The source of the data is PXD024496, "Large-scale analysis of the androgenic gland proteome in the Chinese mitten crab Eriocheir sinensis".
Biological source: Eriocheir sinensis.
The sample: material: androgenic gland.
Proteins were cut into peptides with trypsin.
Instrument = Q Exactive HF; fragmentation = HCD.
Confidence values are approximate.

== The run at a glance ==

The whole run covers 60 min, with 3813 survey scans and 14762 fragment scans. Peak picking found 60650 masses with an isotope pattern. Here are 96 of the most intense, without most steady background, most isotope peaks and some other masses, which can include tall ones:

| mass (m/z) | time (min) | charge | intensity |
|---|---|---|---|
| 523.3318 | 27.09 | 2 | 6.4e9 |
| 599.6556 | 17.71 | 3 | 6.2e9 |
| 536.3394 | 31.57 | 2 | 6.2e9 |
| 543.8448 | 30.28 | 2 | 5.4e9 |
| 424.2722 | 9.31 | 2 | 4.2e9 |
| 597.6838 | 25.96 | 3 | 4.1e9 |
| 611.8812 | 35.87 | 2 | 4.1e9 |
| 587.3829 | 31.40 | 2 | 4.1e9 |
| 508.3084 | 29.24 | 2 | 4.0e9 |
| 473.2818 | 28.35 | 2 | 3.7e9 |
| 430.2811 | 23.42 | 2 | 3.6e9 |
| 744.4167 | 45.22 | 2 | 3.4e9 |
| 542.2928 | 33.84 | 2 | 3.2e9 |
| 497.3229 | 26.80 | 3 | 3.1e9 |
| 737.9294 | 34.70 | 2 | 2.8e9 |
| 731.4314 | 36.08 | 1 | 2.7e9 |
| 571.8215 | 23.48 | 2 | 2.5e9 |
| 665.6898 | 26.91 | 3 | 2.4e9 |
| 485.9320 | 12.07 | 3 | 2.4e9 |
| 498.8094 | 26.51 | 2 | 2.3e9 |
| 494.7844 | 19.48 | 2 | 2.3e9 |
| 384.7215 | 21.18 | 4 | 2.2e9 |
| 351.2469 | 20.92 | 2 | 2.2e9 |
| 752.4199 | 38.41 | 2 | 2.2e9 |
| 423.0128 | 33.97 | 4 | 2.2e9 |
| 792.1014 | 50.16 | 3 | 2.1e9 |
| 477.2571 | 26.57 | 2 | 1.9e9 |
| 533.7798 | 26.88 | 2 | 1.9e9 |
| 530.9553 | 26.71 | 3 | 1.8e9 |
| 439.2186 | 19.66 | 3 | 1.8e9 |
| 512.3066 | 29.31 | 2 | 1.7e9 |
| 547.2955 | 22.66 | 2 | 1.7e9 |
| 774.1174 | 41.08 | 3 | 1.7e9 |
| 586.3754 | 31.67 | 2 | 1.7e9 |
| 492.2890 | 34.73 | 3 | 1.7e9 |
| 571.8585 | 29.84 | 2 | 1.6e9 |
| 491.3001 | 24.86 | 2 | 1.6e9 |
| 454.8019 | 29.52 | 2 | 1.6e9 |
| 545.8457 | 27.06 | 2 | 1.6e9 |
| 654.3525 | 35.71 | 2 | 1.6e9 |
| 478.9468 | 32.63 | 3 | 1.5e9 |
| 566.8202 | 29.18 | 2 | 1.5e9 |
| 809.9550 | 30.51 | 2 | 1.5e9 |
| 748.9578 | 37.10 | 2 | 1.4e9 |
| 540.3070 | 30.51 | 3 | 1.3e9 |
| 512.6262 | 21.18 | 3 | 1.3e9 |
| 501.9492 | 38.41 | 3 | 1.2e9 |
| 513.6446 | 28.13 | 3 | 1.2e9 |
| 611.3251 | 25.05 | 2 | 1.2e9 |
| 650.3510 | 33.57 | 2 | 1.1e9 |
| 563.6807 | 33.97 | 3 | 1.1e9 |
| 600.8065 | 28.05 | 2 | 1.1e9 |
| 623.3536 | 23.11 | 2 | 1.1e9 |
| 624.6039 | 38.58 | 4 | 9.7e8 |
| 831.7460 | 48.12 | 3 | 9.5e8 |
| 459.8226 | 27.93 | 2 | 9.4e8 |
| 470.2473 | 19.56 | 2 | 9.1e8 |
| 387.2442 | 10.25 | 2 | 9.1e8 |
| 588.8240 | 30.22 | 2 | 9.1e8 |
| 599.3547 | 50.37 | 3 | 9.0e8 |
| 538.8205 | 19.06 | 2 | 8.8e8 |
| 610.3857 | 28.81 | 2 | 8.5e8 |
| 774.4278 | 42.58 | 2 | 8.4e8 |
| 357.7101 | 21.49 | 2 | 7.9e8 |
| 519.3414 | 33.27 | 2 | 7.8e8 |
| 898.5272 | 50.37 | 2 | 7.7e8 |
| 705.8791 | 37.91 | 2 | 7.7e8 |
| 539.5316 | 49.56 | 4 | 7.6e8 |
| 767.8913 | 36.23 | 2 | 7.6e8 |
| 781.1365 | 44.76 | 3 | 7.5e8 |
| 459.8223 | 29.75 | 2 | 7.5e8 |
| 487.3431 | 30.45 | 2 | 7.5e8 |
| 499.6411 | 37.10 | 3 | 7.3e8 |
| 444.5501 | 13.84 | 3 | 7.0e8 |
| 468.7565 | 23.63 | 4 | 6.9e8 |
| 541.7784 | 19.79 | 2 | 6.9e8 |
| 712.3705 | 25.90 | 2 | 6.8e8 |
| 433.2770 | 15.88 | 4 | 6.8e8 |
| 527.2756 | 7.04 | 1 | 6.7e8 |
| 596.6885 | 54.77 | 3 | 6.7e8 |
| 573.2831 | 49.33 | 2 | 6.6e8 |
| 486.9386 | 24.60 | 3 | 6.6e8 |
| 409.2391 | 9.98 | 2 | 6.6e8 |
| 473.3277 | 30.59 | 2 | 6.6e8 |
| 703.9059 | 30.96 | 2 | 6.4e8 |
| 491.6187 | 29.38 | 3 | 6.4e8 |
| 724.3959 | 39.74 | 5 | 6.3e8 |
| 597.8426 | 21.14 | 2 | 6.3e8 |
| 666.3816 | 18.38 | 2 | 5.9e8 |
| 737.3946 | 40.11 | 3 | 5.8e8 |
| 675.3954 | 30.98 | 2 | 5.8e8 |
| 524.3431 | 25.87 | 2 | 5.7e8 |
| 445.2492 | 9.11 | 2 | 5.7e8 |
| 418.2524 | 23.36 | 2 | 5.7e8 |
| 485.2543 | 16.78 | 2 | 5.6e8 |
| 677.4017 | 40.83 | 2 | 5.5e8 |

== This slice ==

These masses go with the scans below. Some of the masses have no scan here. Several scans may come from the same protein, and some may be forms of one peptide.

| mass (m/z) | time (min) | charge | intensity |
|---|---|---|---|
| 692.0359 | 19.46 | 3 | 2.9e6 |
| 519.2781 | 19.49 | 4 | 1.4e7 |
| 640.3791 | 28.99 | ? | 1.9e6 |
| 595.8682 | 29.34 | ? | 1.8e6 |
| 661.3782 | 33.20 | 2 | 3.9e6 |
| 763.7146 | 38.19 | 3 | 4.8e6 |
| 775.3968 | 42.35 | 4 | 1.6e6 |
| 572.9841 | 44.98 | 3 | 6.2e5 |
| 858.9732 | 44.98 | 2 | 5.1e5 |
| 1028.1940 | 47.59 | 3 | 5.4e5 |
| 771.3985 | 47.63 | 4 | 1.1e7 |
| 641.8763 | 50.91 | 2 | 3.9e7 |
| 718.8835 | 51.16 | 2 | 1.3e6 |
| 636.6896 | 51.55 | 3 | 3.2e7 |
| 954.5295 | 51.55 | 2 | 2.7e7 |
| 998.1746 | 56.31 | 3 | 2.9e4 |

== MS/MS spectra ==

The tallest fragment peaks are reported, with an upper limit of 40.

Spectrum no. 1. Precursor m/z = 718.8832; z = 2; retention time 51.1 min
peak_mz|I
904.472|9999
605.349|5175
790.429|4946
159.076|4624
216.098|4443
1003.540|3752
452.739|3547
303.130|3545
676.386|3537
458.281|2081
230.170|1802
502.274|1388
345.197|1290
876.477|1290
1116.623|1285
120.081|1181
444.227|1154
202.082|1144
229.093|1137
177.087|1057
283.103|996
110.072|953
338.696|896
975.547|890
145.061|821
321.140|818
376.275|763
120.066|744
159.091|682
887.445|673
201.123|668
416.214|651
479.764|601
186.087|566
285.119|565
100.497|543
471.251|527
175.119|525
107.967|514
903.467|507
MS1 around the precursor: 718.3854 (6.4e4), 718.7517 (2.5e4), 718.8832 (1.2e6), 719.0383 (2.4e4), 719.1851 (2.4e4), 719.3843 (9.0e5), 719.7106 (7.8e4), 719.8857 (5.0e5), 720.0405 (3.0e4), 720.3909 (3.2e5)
Putative peptide: (tmt)-DLFANNVLSGGT
Estimated probability: 0.99
Source protein: Skeletal muscle actin 1 (ActSK1, A0A0B5J9E4, Eriocheir sinensis)
Peak labels:
120.066,y1
120.081,imm F
145.061,internal SG
159.076,y2-H2O
177.087,y2
186.087,internal AN
201.123,internal LS
202.082,internal SGG
216.098,y3-H2O
229.093,internal NN
230.170,whole tag
303.130,y4-H2O
321.140,y4
345.197,b1
416.214,y5-H2O
458.281,b2
605.349,b3
676.386,b4
790.429,b5
876.477,a6
887.445,b6-NH3
904.472,b6
975.547,a7
1003.540,b7
1116.623,b8

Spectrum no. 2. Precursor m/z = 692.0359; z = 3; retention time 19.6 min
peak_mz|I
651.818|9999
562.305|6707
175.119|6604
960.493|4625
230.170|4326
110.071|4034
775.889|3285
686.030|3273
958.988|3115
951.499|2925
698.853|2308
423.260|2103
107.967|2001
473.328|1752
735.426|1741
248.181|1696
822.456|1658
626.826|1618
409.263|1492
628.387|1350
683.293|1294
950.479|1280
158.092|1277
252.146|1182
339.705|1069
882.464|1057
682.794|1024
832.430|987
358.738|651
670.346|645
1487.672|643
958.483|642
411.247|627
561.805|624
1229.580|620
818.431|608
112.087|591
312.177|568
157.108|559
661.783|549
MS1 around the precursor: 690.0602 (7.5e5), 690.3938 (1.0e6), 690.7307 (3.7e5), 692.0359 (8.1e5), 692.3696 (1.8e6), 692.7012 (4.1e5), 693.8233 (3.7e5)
Putative peptide: (tmt)-K(tmt)EEYDESGPGIVHR
Estimated probability: 0.99
Source protein: Skeletal muscle actin 1 (ActSK1, A0A0B5J9E4, Eriocheir sinensis)
Peak labels:
110.071,imm H
112.087,imm R-NH3
157.108,y1-H2O
158.092,y1-NH3
175.119,y1
230.170,whole tag
312.177,y2
339.705,y6++
358.738,b2++
411.247,y3
423.260,b3++
562.305,b5++
626.826,b6++
670.346,b7++
686.030,prec-H2O+++
698.853,b8++
735.426,y7
775.889,b10++
822.456,y8
832.430,b11++
951.499,y9
1229.580,y11
1487.672,y13

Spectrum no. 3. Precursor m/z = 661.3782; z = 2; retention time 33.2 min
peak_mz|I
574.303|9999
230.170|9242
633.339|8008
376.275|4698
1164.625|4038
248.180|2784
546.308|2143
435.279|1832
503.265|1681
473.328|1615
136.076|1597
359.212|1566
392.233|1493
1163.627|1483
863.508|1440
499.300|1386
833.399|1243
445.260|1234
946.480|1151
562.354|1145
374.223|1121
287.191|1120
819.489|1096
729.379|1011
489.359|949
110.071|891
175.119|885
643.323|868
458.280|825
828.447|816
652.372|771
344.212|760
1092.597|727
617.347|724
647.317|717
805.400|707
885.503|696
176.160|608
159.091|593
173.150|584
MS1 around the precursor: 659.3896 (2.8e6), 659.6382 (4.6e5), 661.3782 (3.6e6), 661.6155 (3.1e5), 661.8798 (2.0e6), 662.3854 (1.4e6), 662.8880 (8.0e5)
Putative peptide: (tmt)-GSQ(deam)GSWIK(tmt)
Estimated probability: 0.99
Source protein: Etse (Etse, A0AAU6S4G7, Eriocheir sinensis)
Peak labels:
159.091,imm W
230.170,whole tag
287.191,b1
374.223,b2
376.275,y1
489.359,y2
503.265,b3
647.317,b5
652.372,prec-H2O++
805.400,a6
819.489,y5
833.399,b6
946.480,b7

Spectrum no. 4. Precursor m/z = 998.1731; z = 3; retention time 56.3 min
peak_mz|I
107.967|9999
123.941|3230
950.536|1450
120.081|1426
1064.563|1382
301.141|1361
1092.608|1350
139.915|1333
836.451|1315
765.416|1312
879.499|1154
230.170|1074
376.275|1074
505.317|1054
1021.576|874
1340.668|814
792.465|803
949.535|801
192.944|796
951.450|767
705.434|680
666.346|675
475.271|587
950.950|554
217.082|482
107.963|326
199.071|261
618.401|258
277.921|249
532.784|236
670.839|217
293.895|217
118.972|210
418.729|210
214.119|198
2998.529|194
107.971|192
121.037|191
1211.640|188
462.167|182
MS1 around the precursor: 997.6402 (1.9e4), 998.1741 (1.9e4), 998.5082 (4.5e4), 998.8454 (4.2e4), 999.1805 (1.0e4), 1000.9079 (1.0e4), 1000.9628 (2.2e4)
Putative peptide: (tmt)-LC(cam)YVALDFESEMNVAAASSSLEK(tmt)
Estimated probability: 0.99
Source protein: Skeletal muscle actin 1 (ActSK1, A0A0B5J9E4, Eriocheir sinensis)
Peak labels:
120.081,imm F
199.071,internal ES-H2O
214.119,internal NV
217.082,internal ES
230.170,whole tag
376.275,y1
462.167,internal SEMN
505.317,y2
618.401,y3
666.346,b3
705.434,y4
765.416,b4
792.465,y5
836.451,b5
879.499,y6
949.535,b6
950.536,y7
1021.576,y8
1064.563,b7
1092.608,y9
1211.640,b8
1340.668,b9

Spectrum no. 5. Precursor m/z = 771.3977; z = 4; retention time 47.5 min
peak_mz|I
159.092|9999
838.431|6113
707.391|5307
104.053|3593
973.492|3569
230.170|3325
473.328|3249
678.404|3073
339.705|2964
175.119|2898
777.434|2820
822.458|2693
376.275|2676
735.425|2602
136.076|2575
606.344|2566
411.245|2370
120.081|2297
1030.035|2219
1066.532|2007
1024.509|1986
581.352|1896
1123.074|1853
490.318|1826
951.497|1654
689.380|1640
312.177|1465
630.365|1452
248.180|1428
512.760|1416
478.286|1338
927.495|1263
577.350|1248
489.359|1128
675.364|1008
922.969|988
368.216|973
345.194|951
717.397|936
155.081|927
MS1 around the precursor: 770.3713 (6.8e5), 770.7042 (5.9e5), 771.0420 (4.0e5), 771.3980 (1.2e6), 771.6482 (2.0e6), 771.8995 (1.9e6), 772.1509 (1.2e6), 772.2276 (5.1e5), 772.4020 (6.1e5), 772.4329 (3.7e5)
Relative to scan 2, the neutral mass is about 1008.48 Da heavier. Recurring here: scan 2's y1, y2, y3, y6++, y7, y8 and y9. Moved by the same mass, divided by the ion's charge: that scan's b3++ to 927.495 (b11++ here).
Putative peptide: (tmt)-TFQTMWITK(tmt)EEYDESGPGIVHR
Estimated probability: 0.99
Source protein: Skeletal muscle actin 1 (ActSK1, A0A0B5J9E4, Eriocheir sinensis)
Peak labels:
104.053,imm M
120.081,imm F
136.076,imm Y
155.081,internal GP
159.092,imm W
175.119,y1
230.170,whole tag
312.177,y2
339.705,y6++
368.216,y7++
411.245,y3
478.286,b2
581.352,y5
606.344,b3
678.404,y6
689.380,b4-H2O
707.391,b4
717.397,internal TK(tmt)EE
735.425,y7
822.458,y8
838.431,b5
922.969,y14++
927.495,b11++
951.497,y9
973.492,y15++
1024.509,b6
1030.035,y16++
1066.532,y10
1123.074,y17++

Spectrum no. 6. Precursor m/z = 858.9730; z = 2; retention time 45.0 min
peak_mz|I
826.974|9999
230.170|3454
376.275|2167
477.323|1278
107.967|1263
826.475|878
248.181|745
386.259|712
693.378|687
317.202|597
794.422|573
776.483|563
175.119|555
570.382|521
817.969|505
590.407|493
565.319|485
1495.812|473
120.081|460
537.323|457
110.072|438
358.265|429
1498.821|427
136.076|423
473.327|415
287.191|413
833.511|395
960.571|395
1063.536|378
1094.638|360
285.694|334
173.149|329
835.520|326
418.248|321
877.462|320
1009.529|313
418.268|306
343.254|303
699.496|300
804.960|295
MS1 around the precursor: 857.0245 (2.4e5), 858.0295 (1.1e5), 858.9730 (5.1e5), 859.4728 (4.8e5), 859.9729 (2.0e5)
Putative peptide: (tmt)-STFQTM(ox)WITK(tmt)
Estimated probability: 0.99
Source protein: Skeletal muscle actin 1 (ActSK1, A0A0B5J9E4, Eriocheir sinensis)
Peak labels:
120.081,imm F
230.170,whole tag
317.202,b1
358.265,y1-H2O
376.275,y1
418.248,b2
477.323,y2
537.323,a3
565.319,b3
590.407,y3
693.378,b4
776.483,y4
794.422,b5
826.974,prec-CH4SO++
877.462,b6-CH4SO
960.571,y6-CH4SO
1063.536,b7-CH4SO

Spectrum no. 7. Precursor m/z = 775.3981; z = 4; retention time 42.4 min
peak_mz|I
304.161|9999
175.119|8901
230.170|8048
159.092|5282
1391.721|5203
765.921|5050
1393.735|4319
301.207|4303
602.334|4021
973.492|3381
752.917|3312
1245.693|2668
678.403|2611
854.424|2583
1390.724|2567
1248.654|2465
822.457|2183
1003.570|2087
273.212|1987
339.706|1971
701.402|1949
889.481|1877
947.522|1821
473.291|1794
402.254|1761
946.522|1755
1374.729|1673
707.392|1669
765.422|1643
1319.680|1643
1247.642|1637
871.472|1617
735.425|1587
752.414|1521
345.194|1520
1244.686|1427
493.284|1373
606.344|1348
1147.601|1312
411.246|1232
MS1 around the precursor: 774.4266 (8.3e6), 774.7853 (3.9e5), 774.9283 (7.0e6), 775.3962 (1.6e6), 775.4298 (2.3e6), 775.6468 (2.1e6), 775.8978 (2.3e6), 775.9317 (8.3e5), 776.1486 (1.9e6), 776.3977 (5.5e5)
Compared with scan 5, the neutral mass is about 16.00 Da heavier. Recurring here: scan 5's b4, y1, y3, y6, y6++, y7, y8 and y15++. Shifted by that mass: scan 5's b5 to 854.424.
Putative peptide: (tmt)-TFQTM(ox)WITK(tmt)EEYDESGPGIVHR
Estimated probability: 0.90
Source protein: Skeletal muscle actin 1 (ActSK1, A0A0B5J9E4, Eriocheir sinensis)
Peak labels:
159.092,imm W
175.119,y1
230.170,whole tag
339.706,y6++
411.246,y3
606.344,b3
678.403,y6
707.392,b4
735.425,y7
822.457,y8
854.424,b5
973.492,y15++

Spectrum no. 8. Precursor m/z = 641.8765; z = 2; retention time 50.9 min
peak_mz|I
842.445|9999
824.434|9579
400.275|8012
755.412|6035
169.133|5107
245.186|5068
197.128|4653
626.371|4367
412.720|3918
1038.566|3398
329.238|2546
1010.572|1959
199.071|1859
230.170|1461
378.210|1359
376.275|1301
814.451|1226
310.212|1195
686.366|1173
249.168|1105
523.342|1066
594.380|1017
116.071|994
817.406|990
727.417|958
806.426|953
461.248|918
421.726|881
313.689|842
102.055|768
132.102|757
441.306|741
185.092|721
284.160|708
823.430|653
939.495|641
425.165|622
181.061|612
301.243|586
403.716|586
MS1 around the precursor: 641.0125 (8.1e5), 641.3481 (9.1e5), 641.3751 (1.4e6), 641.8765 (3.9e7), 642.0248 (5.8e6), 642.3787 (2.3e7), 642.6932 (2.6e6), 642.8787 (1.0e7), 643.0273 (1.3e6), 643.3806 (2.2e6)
Putative peptide: (tmt)-VAPEESPVLL
Estimated probability: 0.99
Source protein: Skeletal muscle actin 1 (ActSK1, A0A0B5J9E4, Eriocheir sinensis)
Peak labels:
102.055,imm E
132.102,y1
169.133,internal PV-CO
185.092,internal SP
197.128,internal PV
230.170,whole tag
245.186,y2
284.160,internal SPV
301.243,a1
310.212,internal PVL
329.238,b1
400.275,b2
441.306,y4
626.371,b4
727.417,a5
755.412,b5
814.451,a6
824.434,b6-H2O
842.445,b6
939.495,b7
1010.572,a8
1038.566,b8

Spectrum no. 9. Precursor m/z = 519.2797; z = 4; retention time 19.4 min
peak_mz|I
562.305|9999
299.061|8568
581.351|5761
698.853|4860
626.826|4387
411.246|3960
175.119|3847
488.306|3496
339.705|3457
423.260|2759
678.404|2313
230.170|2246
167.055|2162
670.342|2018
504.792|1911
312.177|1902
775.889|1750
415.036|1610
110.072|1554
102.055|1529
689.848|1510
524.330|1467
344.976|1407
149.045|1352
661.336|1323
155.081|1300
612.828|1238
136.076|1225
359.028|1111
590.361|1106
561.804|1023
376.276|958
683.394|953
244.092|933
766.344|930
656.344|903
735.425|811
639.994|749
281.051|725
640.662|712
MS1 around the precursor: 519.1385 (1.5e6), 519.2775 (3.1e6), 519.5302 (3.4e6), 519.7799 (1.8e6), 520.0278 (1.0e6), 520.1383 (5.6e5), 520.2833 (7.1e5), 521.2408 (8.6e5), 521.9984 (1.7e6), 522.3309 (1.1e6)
Same neutral mass as scan 2, at another charge and at about the same time. Shared peaks include that scan's b7++, b8++, b10++, y1, y2, y3, y6++ and y7.
Putative peptide: (tmt)-K(tmt)EEYDESGPGIVHR
Estimated probability: 0.99
Source protein: Skeletal muscle actin 1 (ActSK1, A0A0B5J9E4, Eriocheir sinensis)
Peak labels:
102.055,imm E
110.072,imm H
136.076,imm Y
155.081,internal GP
175.119,y1
230.170,whole tag
312.177,y2
339.705,y6++
411.246,y3
423.260,b3++
504.792,b4++
524.330,y4
562.305,b5++
581.351,y5
626.826,b6++
661.336,b7-H2O++
670.342,b7++
678.404,y6
689.848,b8-H2O++
698.853,b8++
735.425,y7
775.889,b10++

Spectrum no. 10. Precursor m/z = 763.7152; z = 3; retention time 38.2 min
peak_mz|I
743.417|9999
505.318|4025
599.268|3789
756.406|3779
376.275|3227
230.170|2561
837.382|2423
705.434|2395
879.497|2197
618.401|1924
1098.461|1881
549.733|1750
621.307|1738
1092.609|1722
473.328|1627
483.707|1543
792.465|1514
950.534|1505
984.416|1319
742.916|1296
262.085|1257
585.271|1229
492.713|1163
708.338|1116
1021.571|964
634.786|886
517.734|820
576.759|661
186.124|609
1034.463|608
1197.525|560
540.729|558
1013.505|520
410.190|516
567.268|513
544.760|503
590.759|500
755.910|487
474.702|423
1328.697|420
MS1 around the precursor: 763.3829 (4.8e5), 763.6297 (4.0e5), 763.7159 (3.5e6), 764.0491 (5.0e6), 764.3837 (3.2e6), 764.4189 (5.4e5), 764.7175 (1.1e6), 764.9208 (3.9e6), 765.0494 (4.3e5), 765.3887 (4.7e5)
Relative to scan 4, this peptide measures about 703.37 Da lighter. Recurring here: that scan's y2, y3, y4, y5, y6, y7, y8 and y9.
Putative peptide: (tmt)-DFESEM(ox)NVAAASSSLEK(tmt)
Estimated probability: 0.99
Source protein: Skeletal muscle actin 1 (ActSK1, A0A0B5J9E4, Eriocheir sinensis)
Peak labels:
230.170,whole tag
262.085,internal M(ox)N
376.275,y1
505.318,y2
618.401,y3
621.307,b3
705.434,y4
708.338,b4
792.465,y5
837.382,b5
879.497,y6
950.534,y7
984.416,b6
1021.571,y8
1034.463,b7-CH4SO
1092.609,y9
1098.461,b7
1197.525,b8

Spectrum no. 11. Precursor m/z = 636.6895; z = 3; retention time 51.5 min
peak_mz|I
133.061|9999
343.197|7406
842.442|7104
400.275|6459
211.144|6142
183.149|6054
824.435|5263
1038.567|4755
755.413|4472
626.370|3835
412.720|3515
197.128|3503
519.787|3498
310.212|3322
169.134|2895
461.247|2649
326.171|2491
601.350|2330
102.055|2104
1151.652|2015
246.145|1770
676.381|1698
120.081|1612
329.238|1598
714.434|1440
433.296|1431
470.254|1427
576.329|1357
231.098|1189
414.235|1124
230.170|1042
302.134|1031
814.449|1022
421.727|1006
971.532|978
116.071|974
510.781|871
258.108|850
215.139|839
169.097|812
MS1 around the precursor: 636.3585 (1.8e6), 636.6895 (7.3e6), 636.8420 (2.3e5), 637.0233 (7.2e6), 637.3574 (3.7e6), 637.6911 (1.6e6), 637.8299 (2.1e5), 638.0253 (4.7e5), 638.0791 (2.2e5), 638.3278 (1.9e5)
Against scan 8, the neutral mass is about 625.31 Da heavier. Shared peaks include that scan's b1, b2, b4, b5, b6 and b8.
Putative peptide: (tmt)-VAPEESPVLLTEAPLN
Estimated probability: 0.99
Source protein: Skeletal muscle actin 1 (ActSK1, A0A0B5J9E4, Eriocheir sinensis)
Peak labels:
102.055,imm E
133.061,y1
169.097,internal AP
169.134,internal PV-CO
183.149,internal PL-CO
197.128,internal PV
211.144,internal PL
215.139,internal LT
230.170,whole tag
231.098,internal TE
246.145,y2
302.134,internal TEA
310.212,internal PVL
326.171,y3-NH3
329.238,b1
343.197,y3
400.275,b2
414.235,y4
626.370,b4
755.413,b5
814.449,a6
824.435,b6-H2O
842.442,b6
1038.567,b8
1151.652,b9

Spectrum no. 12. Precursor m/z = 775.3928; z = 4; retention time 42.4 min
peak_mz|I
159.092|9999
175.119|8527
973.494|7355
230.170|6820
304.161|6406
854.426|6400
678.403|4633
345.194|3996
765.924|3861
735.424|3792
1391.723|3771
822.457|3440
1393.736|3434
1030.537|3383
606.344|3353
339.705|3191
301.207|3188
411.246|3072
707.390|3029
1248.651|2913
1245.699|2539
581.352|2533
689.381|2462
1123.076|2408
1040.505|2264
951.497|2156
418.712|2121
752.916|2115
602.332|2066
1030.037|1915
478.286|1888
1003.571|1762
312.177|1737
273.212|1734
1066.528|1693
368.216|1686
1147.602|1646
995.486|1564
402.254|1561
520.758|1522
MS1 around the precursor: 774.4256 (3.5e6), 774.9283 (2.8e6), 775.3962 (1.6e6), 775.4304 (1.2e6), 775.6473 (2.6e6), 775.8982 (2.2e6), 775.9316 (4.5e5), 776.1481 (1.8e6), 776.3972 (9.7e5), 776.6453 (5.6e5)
The same precursor as scan 7 and at about the same time. Shared peaks include that scan's b5, y1, y3, y6, y6++, y7, y8 and y15++.
Putative peptide: (tmt)-TFQTM(ox)WITK(tmt)EEYDESGPGIVHR
Estimated probability: 0.99
Source protein: Skeletal muscle actin 1 (ActSK1, A0A0B5J9E4, Eriocheir sinensis)
Peak labels:
159.092,imm W
175.119,y1
230.170,whole tag
312.177,y2
339.705,y6++
368.216,y7++
411.246,y3
478.286,b2
581.352,y5
606.344,b3
678.403,y6
689.381,b4-H2O
707.390,b4
735.424,y7
822.457,y8
854.426,b5
951.497,y9
973.494,y15++
1030.037,y16++
1030.537,y16++ 13C
1040.505,b6
1066.528,y10
1123.076,y17++

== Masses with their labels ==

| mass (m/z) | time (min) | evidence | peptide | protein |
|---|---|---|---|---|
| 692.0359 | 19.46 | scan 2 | (tmt)-K(tmt)EEYDESGPGIVHR | ActSK1 |
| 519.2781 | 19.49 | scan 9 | (tmt)-K(tmt)EEYDESGPGIVHR | ActSK1 |
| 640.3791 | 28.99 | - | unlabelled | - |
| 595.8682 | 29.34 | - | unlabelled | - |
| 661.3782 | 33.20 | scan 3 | (tmt)-GSQ(deam)GSWIK(tmt) | Etse |
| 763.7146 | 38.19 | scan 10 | (tmt)-DFESEM(ox)NVAAASSSLEK(tmt) | ActSK1 |
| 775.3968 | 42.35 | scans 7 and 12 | (tmt)-TFQTM(ox)WITK(tmt)EEYDESGPGIVHR | ActSK1 |
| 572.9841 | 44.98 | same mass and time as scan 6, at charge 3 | (tmt)-STFQTM(ox)WITK(tmt) | ActSK1 |
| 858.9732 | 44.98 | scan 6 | (tmt)-STFQTM(ox)WITK(tmt) | ActSK1 |
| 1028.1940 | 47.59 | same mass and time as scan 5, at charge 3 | (tmt)-TFQTMWITK(tmt)EEYDESGPGIVHR | ActSK1 |
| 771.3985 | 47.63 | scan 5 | (tmt)-TFQTMWITK(tmt)EEYDESGPGIVHR | ActSK1 |
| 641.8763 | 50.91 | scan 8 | (tmt)-VAPEESPVLL | ActSK1 |
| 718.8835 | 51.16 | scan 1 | (tmt)-DLFANNVLSGGT | ActSK1 |
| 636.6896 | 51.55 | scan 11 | (tmt)-VAPEESPVLLTEAPLN | ActSK1 |
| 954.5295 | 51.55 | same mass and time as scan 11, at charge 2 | (tmt)-VAPEESPVLLTEAPLN | ActSK1 |
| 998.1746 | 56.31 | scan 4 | (tmt)-LC(cam)YVALDFESEMNVAAASSSLEK(tmt) | ActSK1 |

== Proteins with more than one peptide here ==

- Scans 1, 2, 4, 5, 6, 7, 8, 9, 10, 11 and 12: 8 peptides of Skeletal muscle actin 1 (ActSK1, A0A0B5J9E4, Eriocheir sinensis). These scans cover residues 97-112, 217-239, 293-304 and 351-373 of its 376 residues.